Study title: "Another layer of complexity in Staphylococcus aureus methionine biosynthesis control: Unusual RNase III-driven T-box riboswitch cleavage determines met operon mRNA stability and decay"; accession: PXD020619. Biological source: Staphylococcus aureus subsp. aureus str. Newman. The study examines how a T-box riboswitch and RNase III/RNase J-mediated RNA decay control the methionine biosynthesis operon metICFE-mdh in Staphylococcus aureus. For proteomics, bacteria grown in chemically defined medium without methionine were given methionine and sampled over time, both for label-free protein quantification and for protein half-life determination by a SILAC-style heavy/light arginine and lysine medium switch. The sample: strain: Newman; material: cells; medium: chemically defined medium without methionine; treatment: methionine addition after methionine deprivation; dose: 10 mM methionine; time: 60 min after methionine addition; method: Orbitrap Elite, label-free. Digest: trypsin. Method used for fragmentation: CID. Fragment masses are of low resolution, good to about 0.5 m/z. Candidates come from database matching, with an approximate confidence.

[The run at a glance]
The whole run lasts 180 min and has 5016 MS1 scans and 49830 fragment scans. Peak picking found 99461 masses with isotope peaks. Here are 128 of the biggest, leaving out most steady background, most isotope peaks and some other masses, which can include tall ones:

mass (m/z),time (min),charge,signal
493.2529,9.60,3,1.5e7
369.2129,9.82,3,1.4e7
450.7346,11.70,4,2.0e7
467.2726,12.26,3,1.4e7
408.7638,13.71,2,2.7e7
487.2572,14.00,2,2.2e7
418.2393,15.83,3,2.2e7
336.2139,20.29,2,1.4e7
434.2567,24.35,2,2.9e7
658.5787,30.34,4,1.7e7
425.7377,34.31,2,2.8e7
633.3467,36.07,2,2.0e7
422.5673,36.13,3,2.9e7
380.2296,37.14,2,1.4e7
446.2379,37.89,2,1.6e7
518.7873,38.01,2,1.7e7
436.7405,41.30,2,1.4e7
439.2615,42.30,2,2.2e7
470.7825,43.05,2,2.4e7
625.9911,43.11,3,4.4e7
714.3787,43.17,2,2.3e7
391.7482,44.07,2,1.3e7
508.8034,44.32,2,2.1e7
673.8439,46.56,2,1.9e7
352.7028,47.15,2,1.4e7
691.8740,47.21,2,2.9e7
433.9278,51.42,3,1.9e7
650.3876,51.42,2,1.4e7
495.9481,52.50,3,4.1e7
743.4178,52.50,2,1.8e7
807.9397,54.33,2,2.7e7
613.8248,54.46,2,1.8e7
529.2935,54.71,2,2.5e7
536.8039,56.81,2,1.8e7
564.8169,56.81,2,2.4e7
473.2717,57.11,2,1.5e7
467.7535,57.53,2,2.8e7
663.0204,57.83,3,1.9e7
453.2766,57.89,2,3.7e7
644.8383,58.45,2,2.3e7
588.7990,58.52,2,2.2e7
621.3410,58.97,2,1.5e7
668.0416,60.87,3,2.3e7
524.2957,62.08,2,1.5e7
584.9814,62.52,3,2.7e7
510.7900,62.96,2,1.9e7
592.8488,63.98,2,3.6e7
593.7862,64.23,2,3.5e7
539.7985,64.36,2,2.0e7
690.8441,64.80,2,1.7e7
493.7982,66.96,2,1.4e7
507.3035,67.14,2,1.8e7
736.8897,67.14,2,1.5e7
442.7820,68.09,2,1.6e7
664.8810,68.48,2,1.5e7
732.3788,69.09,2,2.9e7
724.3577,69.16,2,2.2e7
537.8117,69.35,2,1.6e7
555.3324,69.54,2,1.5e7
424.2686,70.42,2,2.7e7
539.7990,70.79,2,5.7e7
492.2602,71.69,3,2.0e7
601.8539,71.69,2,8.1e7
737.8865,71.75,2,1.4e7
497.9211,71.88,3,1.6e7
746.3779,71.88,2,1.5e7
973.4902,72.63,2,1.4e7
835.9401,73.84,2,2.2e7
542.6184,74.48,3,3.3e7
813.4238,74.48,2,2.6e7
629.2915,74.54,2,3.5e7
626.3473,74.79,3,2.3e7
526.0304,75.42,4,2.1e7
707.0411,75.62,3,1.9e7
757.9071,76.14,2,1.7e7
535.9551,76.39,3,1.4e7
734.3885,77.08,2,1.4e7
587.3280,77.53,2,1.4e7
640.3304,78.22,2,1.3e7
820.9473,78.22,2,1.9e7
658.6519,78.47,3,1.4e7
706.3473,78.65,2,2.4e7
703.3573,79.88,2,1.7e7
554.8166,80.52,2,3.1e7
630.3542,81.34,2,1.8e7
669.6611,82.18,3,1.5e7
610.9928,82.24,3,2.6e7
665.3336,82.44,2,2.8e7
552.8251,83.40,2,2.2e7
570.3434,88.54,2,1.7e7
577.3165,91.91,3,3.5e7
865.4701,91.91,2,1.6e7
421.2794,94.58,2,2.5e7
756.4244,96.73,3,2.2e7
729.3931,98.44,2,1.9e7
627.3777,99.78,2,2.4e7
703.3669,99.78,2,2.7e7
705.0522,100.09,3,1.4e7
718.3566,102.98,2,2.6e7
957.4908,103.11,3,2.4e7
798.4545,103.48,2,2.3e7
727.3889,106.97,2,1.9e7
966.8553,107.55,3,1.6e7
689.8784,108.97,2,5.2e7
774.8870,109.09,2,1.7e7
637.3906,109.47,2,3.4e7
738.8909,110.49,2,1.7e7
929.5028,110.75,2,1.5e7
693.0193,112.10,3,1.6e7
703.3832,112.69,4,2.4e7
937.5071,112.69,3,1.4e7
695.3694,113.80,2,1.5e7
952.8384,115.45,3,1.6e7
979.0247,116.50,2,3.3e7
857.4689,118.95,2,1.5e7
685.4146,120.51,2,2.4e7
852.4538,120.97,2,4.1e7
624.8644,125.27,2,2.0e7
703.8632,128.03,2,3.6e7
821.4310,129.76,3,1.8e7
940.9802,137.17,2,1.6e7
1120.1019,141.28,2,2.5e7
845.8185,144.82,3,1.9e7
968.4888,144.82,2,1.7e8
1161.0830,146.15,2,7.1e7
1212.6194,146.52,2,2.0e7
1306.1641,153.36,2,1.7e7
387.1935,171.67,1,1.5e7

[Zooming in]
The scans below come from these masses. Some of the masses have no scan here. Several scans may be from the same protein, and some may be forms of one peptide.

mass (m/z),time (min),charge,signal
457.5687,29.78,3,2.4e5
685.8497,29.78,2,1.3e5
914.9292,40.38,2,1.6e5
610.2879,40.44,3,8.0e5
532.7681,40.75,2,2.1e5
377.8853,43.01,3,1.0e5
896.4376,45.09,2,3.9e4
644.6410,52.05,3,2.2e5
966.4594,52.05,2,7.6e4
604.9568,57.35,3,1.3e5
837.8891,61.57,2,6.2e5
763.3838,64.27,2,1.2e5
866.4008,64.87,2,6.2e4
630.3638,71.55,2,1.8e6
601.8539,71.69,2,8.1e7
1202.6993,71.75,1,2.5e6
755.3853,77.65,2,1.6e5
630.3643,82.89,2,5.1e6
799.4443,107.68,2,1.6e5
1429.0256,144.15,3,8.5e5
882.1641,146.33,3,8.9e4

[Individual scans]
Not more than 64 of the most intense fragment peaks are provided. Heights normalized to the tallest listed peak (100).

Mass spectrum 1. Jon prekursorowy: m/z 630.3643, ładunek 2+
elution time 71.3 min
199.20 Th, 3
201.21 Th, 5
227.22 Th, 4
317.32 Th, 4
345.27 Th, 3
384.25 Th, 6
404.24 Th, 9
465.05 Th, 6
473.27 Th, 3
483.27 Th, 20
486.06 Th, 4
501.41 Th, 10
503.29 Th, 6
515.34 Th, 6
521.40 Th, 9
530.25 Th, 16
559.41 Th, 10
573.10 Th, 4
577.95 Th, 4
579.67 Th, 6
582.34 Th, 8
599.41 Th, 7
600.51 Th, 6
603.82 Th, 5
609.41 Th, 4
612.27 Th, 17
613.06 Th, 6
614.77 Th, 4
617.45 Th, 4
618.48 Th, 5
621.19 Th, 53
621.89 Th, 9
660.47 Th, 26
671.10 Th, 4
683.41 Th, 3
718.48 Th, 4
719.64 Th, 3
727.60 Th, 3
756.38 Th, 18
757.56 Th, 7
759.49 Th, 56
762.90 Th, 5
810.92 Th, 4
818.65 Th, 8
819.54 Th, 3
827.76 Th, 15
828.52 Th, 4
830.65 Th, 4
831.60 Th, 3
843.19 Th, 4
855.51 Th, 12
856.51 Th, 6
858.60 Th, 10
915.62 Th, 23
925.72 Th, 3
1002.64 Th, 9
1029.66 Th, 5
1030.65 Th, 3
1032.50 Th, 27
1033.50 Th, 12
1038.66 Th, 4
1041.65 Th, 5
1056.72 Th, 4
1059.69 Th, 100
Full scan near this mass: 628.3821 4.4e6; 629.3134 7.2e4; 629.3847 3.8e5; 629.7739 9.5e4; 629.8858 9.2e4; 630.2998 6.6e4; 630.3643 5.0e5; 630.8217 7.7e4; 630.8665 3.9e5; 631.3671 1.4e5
Annotated peaks: none
Peptide call: unknown

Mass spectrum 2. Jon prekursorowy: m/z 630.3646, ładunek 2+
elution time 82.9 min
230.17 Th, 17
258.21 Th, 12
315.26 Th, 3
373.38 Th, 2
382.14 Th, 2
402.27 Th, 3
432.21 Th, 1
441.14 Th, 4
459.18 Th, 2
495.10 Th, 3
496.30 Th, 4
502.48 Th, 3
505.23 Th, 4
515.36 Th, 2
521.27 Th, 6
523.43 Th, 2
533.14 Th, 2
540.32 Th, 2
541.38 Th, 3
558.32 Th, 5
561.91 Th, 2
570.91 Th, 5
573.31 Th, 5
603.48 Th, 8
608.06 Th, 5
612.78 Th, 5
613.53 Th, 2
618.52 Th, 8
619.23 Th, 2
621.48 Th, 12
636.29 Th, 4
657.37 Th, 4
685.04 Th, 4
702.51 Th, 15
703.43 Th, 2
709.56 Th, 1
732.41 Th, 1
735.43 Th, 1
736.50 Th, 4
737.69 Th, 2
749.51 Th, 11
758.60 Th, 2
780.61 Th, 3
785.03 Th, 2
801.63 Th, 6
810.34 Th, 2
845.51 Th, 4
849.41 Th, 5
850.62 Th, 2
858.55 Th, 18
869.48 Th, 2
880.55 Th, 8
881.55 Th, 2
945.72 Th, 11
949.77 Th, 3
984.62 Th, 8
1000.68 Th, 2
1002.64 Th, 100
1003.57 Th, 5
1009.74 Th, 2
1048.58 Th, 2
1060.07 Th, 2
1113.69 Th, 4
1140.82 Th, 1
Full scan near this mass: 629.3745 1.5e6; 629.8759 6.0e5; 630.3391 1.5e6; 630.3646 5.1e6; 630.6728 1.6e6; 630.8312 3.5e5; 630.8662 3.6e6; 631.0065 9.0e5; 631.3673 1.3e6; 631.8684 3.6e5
Annotated peaks:
y3 +IIK	373.38
y4 +E	502.48
y5 +T	603.48
y6 +V	702.51
y7 +V	801.63
y8 +G	858.55
y9 +S	945.72
y10 +G	1002.64
b2 +(cam)-TV	258.21
b3 +G	315.26
b4 +S	402.27
b6 +GV	558.32
b7 +V	657.37
b10 +TEI	1000.68
b11 +I	1113.69
y10-H2O	984.62
b6-H2O	540.32
b9-H2O	869.48
a2	230.17
parent-H2O^2	621.48
y6+i	703.43
y10+i	1003.57
Peptide call: (cam)-TVGSGVVTEIIK, toss-up

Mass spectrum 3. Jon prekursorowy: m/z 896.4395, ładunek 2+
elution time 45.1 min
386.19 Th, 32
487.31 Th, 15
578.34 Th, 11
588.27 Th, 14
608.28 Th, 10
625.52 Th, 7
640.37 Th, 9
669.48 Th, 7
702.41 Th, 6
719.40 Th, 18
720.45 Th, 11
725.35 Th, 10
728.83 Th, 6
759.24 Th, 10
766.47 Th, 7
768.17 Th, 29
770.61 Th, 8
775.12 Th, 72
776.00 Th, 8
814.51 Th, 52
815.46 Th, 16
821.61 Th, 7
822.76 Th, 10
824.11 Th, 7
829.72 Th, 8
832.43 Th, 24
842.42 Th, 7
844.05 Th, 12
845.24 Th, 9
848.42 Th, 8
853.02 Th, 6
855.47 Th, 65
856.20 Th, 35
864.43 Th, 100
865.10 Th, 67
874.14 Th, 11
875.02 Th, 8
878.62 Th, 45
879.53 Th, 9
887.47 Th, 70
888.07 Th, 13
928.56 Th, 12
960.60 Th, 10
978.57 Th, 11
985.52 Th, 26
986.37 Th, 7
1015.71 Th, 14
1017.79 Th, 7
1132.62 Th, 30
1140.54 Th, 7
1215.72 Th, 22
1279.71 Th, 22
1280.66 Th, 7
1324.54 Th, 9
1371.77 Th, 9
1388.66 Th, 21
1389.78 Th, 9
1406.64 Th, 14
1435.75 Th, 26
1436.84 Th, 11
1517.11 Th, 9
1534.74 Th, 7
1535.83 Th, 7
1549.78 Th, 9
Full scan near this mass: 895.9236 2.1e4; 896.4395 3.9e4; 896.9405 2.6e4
Annotated peaks:
y4	386.19
y5 +T	487.31
y6 +T	588.27
y8 +PE	814.51
y9 +N	928.56
y10 +G	985.52
y11 +F	1132.62
y12 +M(ox)	1279.71
y12^2	640.37
y14 +GV	1435.75
y15 +V	1534.74
y15^2	768.17
b8	864.43
b9 +N	978.57
b13	1406.64
b9-H2O	960.60
b13-H2O	1388.66
parent-H2O^2	887.47
y8+i	815.46
y10+i	986.37
y12+i	1280.66
b13-H2O+i	1389.78
y14+i	1436.84
y15+i	1535.83
Peptide call: EKVGVM(ox)FGNPETTPGGR, near certain

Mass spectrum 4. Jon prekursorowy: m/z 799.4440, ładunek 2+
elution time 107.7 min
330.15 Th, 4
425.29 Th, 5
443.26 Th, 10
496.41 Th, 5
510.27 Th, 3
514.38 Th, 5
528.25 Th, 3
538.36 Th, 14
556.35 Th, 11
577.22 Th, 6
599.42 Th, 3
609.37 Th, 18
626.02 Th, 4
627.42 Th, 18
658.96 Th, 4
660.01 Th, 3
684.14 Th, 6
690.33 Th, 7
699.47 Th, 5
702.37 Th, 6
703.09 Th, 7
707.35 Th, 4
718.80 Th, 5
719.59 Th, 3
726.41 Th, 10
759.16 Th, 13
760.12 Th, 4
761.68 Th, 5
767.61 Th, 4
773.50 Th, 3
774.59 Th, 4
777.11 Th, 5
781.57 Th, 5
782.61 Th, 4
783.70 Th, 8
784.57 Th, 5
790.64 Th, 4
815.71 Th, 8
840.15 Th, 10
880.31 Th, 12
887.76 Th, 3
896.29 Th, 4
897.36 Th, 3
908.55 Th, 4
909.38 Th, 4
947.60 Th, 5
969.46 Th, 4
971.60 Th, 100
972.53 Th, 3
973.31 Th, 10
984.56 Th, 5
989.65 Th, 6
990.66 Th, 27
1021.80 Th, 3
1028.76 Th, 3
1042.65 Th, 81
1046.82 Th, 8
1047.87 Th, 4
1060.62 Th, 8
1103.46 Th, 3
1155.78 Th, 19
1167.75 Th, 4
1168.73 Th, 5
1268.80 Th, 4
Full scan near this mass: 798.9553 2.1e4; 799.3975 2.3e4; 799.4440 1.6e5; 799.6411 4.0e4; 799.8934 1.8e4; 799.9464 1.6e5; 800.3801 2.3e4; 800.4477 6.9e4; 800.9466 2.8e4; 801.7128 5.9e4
Annotated peaks:
y5	577.22
y6 +I	690.33
y9 +PIA	971.60
y10 +A	1042.65
y11 +I	1155.78
y12 +L	1268.80
b3 +TVE	330.15
b4 +L	443.26
b5 +I	556.35
b6 +A	627.42
b9 +PIA	908.55
b10 +I	1021.80
b4-H2O	425.29
b5-H2O	538.36
b6-H2O	609.37
a6	599.42
y9+i	972.53
Peptide call: TVELIAPIAIEDGTR, near certain

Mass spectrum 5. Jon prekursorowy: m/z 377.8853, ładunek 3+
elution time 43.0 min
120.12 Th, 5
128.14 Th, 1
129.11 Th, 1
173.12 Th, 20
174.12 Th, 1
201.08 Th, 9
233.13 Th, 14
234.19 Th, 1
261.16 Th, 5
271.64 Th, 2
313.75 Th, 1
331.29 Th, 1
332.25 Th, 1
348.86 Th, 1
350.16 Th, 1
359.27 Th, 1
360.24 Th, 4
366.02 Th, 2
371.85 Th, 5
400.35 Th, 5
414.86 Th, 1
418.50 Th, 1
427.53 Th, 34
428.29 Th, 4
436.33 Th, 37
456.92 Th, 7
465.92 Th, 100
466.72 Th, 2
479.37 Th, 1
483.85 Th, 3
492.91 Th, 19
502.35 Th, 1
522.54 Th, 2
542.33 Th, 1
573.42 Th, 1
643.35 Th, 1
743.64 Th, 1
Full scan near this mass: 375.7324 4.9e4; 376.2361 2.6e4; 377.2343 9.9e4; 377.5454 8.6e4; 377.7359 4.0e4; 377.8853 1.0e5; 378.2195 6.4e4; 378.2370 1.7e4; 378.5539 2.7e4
Annotated peaks:
y7^2	436.33
y8^2 +I	492.91
b2 +M(ox)I	261.16
y8-H2O^2	483.85
a1	120.12
a2	233.13
y7-H2O^2 or b7-H2O^2	427.53
Peptide call: M(ox)IEEKPKIK, toss-up

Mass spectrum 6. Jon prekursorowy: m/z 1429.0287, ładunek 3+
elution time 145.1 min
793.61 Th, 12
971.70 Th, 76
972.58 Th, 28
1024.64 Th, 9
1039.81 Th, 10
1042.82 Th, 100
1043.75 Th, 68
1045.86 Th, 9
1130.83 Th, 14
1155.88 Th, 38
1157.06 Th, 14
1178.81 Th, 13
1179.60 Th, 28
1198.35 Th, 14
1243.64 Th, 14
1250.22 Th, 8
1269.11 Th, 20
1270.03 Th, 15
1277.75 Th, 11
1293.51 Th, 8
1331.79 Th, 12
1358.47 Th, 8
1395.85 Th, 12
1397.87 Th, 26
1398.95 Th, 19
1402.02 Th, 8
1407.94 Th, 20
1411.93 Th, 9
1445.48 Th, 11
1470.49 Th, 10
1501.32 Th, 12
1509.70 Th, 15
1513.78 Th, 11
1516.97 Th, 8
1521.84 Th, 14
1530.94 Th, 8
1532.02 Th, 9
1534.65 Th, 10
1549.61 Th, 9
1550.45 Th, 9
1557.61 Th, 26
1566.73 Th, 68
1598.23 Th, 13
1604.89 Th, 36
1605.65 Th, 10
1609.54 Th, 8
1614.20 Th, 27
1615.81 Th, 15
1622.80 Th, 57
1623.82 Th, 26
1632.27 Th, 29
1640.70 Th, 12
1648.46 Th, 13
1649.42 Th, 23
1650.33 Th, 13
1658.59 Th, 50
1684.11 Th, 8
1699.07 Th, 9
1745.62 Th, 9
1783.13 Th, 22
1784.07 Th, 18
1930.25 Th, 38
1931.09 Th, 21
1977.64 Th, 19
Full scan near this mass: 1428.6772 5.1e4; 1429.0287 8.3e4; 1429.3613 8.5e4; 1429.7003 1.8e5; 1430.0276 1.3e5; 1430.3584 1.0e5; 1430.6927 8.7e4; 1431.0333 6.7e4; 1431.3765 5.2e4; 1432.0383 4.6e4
Annotated peaks:
y9	971.70
y11 +IA	1155.88
y12 +L	1269.11
y13 +E	1397.87
y15 +TV	1598.23
y22^2	1178.81
b14	1407.94
b18	1930.25
y10 or b20^2	1042.82
y9+i	972.58
y11+i	1157.06
y12+i	1270.03
y13+i	1398.95
b18+i	1931.09
Peptide call: TTDVTGVVHLPEGTEM(diox)VMPGDNVEM(ox)TVELIAPIAIEDGTR, long shot or TTDVTGVVHLPEGTEM(diox)VMP(ox)GDNVEMTVELIAPIAIEDGTR, long shot or TTDVTGVVHLPEGTEMVM(diox)PGDNVEM(ox)TVELIAPIAIEDGTR, long shot
The doubt is over which residue is modified.

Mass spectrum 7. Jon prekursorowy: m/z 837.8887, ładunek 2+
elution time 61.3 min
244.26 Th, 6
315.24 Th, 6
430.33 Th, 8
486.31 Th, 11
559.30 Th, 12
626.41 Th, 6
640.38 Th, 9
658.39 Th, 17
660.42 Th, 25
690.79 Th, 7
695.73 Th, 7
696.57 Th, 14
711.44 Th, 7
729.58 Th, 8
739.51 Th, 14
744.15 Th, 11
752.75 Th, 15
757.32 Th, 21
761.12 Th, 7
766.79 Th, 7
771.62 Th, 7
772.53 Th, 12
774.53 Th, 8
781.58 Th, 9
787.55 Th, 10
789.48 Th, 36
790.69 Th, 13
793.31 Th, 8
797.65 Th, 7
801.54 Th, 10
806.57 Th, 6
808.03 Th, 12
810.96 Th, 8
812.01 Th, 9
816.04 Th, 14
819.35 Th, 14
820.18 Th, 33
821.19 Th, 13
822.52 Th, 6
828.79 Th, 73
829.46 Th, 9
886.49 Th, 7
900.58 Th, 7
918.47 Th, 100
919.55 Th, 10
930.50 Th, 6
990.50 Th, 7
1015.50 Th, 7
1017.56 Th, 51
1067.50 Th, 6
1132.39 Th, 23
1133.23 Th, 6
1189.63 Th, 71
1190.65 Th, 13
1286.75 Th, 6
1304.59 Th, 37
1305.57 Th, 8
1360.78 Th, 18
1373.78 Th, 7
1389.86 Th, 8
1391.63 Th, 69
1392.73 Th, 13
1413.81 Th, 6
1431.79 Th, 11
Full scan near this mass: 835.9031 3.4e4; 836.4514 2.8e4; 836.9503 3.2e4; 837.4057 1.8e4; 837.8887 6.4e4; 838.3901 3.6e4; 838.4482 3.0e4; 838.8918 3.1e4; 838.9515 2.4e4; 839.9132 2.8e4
Annotated peaks:
y2 +PK	244.26
y3 +A	315.24
y4 +D	430.33
y5 +E	559.30
y6 +T	660.42
y7 +E	789.48
y8 +E	918.47
y9 +V	1017.56
y11 +GD	1189.63
y12 +D	1304.59
y13 +S	1391.63
y13^2	696.57
y15^2 +GI	781.58
b5	486.31
b7 +GD	658.39
b8 +V	757.32
b9 +E	886.49
b10 +E	1015.50
b13 +TED	1360.78
b14 +A	1431.79
y8-H2O	900.58
y12-H2O	1286.75
y13-H2O	1373.78
b7-H2O	640.38
b8-H2O	739.51
b14-H2O	1413.81
y15-H2O^2 or y7-NH3	772.53
parent-H2O^2	828.79
y8+i	919.55
y11+i	1190.65
y12+i	1305.57
y13+i	1392.73
Peptide call: LGISDGDVEETEDAPK, near certain

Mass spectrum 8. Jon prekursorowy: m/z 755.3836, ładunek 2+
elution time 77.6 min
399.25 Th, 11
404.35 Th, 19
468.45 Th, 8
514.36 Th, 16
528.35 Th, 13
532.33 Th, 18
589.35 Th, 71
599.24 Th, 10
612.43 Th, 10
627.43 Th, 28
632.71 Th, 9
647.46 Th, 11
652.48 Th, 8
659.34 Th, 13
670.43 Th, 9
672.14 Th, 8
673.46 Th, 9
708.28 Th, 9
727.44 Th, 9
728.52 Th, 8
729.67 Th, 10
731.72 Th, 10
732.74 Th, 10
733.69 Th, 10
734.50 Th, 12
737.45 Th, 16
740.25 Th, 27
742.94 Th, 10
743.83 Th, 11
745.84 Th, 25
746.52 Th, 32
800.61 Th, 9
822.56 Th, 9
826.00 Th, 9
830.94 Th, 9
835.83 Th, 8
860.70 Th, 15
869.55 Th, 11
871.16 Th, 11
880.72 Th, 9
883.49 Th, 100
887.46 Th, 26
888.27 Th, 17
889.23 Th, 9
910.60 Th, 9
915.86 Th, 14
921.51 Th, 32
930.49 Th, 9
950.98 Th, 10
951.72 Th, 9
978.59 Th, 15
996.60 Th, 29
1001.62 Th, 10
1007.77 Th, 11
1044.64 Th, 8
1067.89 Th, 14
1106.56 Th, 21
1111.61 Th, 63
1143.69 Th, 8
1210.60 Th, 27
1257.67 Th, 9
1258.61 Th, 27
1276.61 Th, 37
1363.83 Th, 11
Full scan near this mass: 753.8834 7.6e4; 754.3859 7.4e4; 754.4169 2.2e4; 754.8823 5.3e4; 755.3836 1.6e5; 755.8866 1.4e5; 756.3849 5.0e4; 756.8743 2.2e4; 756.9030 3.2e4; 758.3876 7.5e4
Annotated peaks:
y4	404.35
y5 +Q	532.33
y6 +G	589.35
y8 +MY	883.49
y9 +I	996.60
y10 +D	1111.61
y11 +V	1210.60
y12^2 +E	670.43
b4	399.25
b5 +D	514.36
b6 +I	627.43
b8 +MY	921.51
b10 +GQ	1106.56
b12 +GI	1276.61
b13 +S	1363.83
b12-H2O	1258.61
b9 or y9-H2O	978.59
parent-H2O^2	746.52
Peptide call: VAEVDIMYGQGISK, near certain

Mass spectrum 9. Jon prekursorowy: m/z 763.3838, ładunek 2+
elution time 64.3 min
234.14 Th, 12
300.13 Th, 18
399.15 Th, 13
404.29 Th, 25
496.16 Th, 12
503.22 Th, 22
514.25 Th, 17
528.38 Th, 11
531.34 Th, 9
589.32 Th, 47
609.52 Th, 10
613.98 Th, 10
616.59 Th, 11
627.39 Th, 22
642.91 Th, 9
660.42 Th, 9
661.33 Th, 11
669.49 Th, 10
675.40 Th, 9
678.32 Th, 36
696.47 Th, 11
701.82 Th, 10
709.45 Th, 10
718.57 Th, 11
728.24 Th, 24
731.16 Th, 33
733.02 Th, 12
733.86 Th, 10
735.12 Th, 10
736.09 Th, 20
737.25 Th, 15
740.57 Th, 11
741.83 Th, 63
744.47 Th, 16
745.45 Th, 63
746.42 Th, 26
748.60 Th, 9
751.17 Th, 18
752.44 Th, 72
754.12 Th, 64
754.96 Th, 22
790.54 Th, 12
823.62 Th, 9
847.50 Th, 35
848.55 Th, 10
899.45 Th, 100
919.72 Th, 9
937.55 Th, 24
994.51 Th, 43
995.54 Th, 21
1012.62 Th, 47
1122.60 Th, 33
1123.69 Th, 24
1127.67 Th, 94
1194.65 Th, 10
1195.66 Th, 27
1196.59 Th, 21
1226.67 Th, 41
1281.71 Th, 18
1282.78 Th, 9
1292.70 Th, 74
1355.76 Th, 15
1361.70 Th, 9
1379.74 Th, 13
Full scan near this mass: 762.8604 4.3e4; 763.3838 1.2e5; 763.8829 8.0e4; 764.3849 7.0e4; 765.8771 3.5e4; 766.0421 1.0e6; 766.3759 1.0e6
Relative to scan 8, the neutral mass is about 16.00 Da heavier. The peaks in common include scan 8's b4, b5, b6, y4 and y6. Moved by the same mass: scan 8's b8 to 937.55, b10 to 1122.60, b12 to 1292.70, b13 to 1379.74, y8 to 899.45.
Annotated peaks:
y2 +SK	234.14
y4 +GI	404.29
y6 +GQ	589.32
y7 +Y	752.44
y8 +M(ox)	899.45
y9 +I	1012.62
y10 +D	1127.67
y11 +V	1226.67
y11^2	613.98
y12 +E	1355.76
y12^2	678.32
b3 +VAE	300.13
b4 +V	399.15
b5 +D	514.25
b6 +I	627.39
b8 +M(ox)Y	937.55
b9 +G	994.51
b10 +Q	1122.60
b12 +GI	1292.70
b13 +S	1379.74
b13-H2O	1361.70
parent-H2O^2	754.12
b10+i	1123.69
Peptide call: VAEVDIM(ox)YGQGISK, near certain

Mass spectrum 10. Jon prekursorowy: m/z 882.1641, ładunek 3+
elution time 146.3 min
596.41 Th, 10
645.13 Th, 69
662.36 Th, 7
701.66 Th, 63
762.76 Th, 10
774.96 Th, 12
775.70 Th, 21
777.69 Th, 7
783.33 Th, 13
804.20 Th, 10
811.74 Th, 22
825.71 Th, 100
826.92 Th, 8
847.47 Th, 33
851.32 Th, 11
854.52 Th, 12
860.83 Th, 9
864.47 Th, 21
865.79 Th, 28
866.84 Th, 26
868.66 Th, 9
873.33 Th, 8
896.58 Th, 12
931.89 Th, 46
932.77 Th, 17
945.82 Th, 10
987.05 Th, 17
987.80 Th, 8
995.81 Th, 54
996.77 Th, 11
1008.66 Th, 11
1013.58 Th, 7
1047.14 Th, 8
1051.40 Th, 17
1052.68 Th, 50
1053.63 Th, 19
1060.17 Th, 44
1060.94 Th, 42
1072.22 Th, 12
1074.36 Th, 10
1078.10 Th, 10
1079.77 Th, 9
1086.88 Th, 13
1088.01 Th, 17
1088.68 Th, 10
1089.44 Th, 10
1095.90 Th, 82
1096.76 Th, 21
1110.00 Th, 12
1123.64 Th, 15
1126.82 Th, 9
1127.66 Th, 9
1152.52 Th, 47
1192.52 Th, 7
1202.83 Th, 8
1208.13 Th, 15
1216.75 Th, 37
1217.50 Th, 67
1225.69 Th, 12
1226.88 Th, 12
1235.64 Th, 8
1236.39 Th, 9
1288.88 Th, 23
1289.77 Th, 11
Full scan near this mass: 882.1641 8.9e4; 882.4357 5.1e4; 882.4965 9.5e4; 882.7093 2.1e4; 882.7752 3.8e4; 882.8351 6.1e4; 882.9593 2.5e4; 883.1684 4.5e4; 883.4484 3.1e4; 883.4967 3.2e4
Annotated peaks:
y7	854.52
y11	1288.88
y11^2	645.13
y12^2 +I	701.66
y13^2 +F	774.96
y14^2 +T	825.71
y16^2 +LV	931.89
y19^2 +AEQ	1095.90
y20^2 +L	1152.52
y21^2 +E	1216.75
b8	896.58
b10-NH3	1079.77
y17^2 or b9	995.81
y11+i	1289.77
Peptide call: IVELAEQLVTFIPHSLLTLHNEK, near certain

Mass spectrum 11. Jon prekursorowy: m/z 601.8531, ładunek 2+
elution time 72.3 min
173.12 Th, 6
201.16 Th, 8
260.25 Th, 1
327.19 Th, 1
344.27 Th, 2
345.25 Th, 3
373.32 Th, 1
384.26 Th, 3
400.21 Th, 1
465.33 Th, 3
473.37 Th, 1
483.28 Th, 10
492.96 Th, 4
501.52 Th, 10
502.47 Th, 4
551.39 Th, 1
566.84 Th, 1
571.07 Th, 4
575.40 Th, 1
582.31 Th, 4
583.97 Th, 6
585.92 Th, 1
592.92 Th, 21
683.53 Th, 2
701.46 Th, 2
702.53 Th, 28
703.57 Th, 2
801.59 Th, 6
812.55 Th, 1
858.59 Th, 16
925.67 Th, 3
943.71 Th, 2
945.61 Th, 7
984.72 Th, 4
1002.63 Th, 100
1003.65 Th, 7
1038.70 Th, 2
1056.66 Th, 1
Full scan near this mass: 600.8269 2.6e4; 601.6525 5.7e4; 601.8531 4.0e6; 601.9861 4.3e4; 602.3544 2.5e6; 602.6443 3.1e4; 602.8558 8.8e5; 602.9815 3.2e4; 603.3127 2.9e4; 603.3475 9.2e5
Annotated peaks:
y2 +IK	260.25
y3 +I	373.32
y6 +VTE	702.53
y7 +V	801.59
y8 +G	858.59
y9 +S	945.61
y10 +G	1002.63
b2 +TV	201.16
b4 +GS	345.25
b8	701.46
b10 +EI	943.71
b11 +I	1056.66
y10-H2O	984.72
y10-H2O^2	492.96
b4-H2O	327.19
b5-H2O	384.26
b6-H2O	483.28
b7-H2O	582.31
b10-H2O	925.67
a2	173.12
b6 or y10^2	501.52
parent-H2O^2	592.92
y6+i	703.57
y10+i	1003.65
Peptide call: TVGSGVVTEIIK, near certain

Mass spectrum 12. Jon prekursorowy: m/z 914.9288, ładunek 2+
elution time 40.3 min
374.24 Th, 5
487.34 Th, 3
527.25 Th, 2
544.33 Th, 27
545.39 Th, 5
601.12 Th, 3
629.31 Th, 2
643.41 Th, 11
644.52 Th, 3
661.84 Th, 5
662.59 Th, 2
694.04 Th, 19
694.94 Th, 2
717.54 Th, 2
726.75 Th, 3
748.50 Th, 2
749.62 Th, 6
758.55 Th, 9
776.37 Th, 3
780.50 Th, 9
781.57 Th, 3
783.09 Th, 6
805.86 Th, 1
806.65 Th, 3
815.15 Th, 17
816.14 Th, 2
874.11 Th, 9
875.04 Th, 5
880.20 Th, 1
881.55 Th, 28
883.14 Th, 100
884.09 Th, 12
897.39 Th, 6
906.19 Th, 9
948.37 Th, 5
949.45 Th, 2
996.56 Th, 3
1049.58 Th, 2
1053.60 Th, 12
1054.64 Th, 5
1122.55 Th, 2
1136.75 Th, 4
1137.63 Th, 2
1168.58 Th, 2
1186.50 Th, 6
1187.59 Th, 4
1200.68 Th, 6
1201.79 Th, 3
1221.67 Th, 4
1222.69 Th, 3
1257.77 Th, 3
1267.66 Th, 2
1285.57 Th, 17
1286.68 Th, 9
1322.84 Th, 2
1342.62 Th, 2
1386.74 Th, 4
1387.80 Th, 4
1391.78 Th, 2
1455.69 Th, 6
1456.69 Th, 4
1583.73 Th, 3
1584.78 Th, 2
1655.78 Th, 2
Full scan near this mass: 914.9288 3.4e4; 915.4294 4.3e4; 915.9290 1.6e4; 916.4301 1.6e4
Annotated peaks:
y3 +QAR	374.24
y4 +L	487.34
y5 +G	544.33
y6 +V	643.41
y7 +H	780.50
y8 +T	881.55
y9 +D	996.56
y10 +G	1053.60
y11 +M(ox)	1200.68
y13 +GE	1386.74
y13^2	694.04
y14^2 +E	758.55
y15^2 +I	815.15
b6	629.31
b7 +M(ox)	776.37
b9 +GD	948.37
b11 +TH	1186.50
b12 +V	1285.57
b13 +G	1342.62
b14 +L	1455.69
b15 +Q	1583.73
b11-H2O	1168.58
parent-H2O^2	906.19
y5+i	545.39
y6+i	644.52
y7+i	781.57
b9+i	949.45
y10+i	1054.64
b11+i	1187.59
y11+i	1201.79
b12+i	1286.68
y13+i	1387.80
b14+i	1456.69
b15+i	1584.78
Peptide call: AEIEGEM(ox)GDTHVGLQAR, near certain

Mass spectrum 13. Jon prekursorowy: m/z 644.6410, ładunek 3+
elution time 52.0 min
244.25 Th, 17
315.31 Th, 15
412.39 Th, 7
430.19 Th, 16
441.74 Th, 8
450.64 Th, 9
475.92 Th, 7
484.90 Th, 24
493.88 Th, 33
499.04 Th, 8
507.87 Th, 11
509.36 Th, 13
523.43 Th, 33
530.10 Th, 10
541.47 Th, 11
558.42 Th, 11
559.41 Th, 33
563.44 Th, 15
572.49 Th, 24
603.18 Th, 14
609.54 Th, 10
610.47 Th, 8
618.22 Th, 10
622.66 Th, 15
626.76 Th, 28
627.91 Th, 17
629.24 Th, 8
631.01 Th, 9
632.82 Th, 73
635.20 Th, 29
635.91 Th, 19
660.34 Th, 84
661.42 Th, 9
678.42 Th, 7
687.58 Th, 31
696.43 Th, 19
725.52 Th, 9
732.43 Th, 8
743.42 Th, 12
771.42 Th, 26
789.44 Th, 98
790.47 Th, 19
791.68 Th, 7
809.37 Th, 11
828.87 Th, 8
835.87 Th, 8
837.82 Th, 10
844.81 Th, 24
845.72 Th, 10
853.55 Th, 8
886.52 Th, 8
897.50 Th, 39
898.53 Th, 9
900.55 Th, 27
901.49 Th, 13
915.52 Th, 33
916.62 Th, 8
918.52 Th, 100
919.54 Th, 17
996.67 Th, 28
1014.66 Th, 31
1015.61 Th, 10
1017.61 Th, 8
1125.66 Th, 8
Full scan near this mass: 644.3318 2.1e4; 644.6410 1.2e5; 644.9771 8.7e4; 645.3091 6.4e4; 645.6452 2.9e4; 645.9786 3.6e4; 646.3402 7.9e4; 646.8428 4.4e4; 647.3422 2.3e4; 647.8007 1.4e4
Relative to scan 7, the neutral mass is about 257.14 Da heavier. Recurring here: scan 7's y3, y4, y5, y6, y7, y8, y9 and y13^2. Shifted by that mass: that scan's b5 to 743.42 (b7 here), b7 to 915.52 (b9 here), b8 to 1014.66 (b10 here).
Annotated peaks:
y2 +PK	244.25
y3 +A	315.31
y4 +D	430.19
y5 +E	559.41
y6 +T	660.34
y7 +E	789.44
y8 +E	918.52
y9 +V	1017.61
y9^2	509.36
y13^2	696.43
y16^2 +LGI	837.82
b5	541.47
b7 +SD	743.42
b9 +GD	915.52
b10 +V	1014.66
b10^2	507.87
b11^2 +E	572.49
b13^2 +ET	687.58
b15^2 +ED	809.37
b16^2 +A	844.81
y4-H2O	412.39
y7-H2O	771.42
b5-H2O	523.43
b7-H2O	725.52
b9-H2O	897.50
b10-H2O^2	499.04
b11-H2O	1125.66
b11-H2O^2	563.44
b13-H2O^2	678.42
y6+i	661.42
y7+i	790.47
b9-H2O+i	898.53
b9+i	916.62
y8+i	919.54
b10+i	1015.61
Peptide call: EKLGISDGDVEETEDAPK, near certain

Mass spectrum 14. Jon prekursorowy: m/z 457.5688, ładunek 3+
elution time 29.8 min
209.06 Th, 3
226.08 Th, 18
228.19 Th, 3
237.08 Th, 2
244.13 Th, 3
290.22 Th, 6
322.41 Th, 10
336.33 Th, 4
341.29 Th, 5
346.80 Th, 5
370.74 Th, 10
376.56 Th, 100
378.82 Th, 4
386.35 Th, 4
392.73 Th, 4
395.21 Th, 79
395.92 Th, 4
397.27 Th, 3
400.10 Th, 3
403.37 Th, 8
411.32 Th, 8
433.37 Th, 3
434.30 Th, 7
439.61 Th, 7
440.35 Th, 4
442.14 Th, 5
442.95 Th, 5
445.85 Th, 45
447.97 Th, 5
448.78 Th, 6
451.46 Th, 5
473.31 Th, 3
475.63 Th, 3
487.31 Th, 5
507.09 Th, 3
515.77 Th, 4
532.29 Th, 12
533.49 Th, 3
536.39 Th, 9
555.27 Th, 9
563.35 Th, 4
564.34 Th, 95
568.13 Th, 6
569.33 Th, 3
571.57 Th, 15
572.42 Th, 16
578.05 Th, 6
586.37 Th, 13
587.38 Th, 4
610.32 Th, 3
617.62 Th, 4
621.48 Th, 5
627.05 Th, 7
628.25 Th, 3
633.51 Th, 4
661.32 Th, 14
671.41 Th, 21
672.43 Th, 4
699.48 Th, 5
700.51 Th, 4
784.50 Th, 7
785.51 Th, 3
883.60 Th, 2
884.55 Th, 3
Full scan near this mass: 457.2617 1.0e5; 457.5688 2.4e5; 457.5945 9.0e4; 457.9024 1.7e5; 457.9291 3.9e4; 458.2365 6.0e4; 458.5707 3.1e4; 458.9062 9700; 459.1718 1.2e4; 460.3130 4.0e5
Annotated peaks:
y2 +DR	290.22
y3 +I	403.37
y4 +E	532.29
y5 +E	661.32
y6^2 +K	395.21
y9^2 +PQI	564.34
y9^3	376.56
y10^2 +N	621.48
b2 +EN	244.13
b3 +P	341.29
y5-H2O^2	322.41
y9-H2O^2	555.27
y9-H2O^3	370.74
b2-H2O	226.08
b7-H2O^2	411.32
Peptide call: ENPQIKEEIDR, near certain

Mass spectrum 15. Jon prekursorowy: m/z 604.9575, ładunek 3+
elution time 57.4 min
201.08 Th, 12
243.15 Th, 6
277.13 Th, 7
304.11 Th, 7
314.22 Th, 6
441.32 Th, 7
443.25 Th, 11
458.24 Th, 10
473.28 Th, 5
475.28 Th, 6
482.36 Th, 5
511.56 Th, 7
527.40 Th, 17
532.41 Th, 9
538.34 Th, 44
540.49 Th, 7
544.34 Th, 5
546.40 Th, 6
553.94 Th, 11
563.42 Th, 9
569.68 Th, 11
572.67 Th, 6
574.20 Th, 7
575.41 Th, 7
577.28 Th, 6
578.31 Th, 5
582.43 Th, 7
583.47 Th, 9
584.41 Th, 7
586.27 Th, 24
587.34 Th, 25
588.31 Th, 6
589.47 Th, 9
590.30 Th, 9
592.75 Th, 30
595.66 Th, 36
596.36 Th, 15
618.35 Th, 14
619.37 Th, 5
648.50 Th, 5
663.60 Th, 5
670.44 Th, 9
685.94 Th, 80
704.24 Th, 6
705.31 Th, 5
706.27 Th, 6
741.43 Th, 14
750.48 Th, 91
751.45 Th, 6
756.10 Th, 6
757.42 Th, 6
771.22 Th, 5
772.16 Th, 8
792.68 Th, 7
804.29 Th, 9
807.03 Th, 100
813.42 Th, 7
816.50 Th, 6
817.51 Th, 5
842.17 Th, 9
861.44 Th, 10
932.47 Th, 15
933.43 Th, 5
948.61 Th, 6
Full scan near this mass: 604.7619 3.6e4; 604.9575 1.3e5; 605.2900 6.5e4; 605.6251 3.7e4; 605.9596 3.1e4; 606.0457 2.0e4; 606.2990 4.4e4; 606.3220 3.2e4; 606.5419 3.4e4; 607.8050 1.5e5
Compared with scan 12, the neutral mass is about 15.99 Da lighter. Shared peaks include that scan's y5. Moved by the same mass, divided by the ion's charge: that scan's b9 to 932.47, y13^2 to 685.94, y14^2 to 750.48, y15^2 to 807.03.
Annotated peaks:
y5	544.34
y8^2 +THV	441.32
y11^2 +MGD	592.75
y13^2 +GE	685.94
y14^2 +E	750.48
y15^2 +I	807.03
y15^3	538.34
b2 +AE	201.08
b3 +I	314.22
b4 +E	443.25
b9	932.47
y14-H2O^2	741.43
y10^2 or y5-NH3	527.40
b9+i	933.43
Peptide call: AEIEGEMGDTHVGLQAR, near certain

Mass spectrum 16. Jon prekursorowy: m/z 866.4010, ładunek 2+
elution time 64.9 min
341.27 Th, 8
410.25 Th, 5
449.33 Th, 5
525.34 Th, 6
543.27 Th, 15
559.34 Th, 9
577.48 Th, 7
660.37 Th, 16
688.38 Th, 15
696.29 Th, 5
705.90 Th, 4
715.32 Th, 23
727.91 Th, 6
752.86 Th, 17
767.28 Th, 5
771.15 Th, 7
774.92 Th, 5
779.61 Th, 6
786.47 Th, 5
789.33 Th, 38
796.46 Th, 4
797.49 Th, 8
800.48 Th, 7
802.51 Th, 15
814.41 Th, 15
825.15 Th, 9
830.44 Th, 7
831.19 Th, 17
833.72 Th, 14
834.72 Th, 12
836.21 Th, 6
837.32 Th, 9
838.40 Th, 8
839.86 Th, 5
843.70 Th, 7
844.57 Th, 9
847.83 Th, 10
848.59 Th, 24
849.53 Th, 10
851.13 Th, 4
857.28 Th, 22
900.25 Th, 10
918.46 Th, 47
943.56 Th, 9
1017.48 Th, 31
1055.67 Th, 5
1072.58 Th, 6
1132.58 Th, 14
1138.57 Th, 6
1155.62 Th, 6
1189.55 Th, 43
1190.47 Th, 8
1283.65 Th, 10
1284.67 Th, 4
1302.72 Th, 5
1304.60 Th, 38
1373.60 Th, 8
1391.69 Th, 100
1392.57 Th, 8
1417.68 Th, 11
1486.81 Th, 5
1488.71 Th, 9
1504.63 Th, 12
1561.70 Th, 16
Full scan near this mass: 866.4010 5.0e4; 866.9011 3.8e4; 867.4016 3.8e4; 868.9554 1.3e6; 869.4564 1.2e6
Relative to scan 7, the neutral mass is about 57.02 Da heavier. The peaks in common include that scan's y6, y7, y8, y9, y11, y12, y13 and y13^2. Shifted by that mass: scan 7's b5 to 543.27, b7 to 715.32, b8 to 814.41, b9 to 943.56, b10 to 1072.58.
Annotated peaks:
y5	559.34
y6 +T	660.37
y7 +E	789.33
y8 +E	918.46
y9 +V	1017.48
y10 +D	1132.58
y11 +G	1189.55
y12 +D	1304.60
y13 +S	1391.69
y13^2	696.29
y14 +I	1504.63
y14^2	752.86
y15 +G	1561.70
b3 +(cam)-LGI	341.27
b5 +SD	543.27
b7 +GD	715.32
b8 +V	814.41
b9 +E	943.56
b10 +E	1072.58
b12 +TE	1302.72
b13 +D	1417.68
b14 +A	1488.71
y13-H2O	1373.60
y14-H2O	1486.81
b4-H2O	410.25
b5-H2O	525.34
b8-H2O	796.46
b11-H2O	1155.62
a8	786.47
parent-H2O^2	857.28
y11+i	1190.47
y13+i	1392.57
Peptide call: (cam)-LGISDGDVEETEDAPK, likely

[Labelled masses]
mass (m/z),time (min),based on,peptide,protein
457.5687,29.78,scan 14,ENPQIKEEIDR,recA
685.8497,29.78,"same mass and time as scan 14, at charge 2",ENPQIKEEIDR,recA
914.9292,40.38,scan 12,AEIEGEM(ox)GDTHVGLQAR,recA
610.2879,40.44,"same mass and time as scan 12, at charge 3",AEIEGEM(ox)GDTHVGLQAR,recA
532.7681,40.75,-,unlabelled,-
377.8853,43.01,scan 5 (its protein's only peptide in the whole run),M(ox)IEEKPKIK (only a guess),"cugP, if the peptide is right (rests on one peptide)"
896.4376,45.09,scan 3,EKVGVM(ox)FGNPETTPGGR,recA
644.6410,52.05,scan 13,EKLGISDGDVEETEDAPK,recA
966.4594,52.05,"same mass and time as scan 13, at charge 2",EKLGISDGDVEETEDAPK,recA
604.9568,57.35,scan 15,AEIEGEMGDTHVGLQAR,recA
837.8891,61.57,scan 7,LGISDGDVEETEDAPK,recA
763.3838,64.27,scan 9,VAEVDIM(ox)YGQGISK,recA
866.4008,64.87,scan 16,(cam)-LGISDGDVEETEDAPK (uncertain),"recA, if the peptide is right"
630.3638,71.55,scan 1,unlabelled,-
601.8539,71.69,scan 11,TVGSGVVTEIIK,tuf
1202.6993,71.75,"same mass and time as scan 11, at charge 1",TVGSGVVTEIIK,tuf
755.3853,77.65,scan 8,VAEVDIMYGQGISK,recA
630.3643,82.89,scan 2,(cam)-TVGSGVVTEIIK (uncertain),"tuf, if the peptide is right"
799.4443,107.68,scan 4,TVELIAPIAIEDGTR,tuf
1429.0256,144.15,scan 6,TTDVTGVVHLPEGTEM(diox)VMPGDNVEM(ox)TVELIAPIAIEDGTR (only a guess),"tuf, if the peptide is right"
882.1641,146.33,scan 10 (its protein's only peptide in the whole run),IVELAEQLVTFIPHSLLTLHNEK,rnhC (rests on one peptide)

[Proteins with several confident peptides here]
- Scans 3, 7, 8, 9, 12, 13, 14 and 15: 6 peptides of Protein RecA (recA, A6QGI4). These scans cover residues 152-168, 196-212, 256-269, 310-320 and 324-341 of its 347 residues. Scan 16 may belong here too.
- Scans 4 and 11: 2 peptides of Elongation factor Tu (tuf, A6QEK0). These scans cover residues 360-374 and 383-394 of its 394 residues. Scans 2 and 6 may belong here too.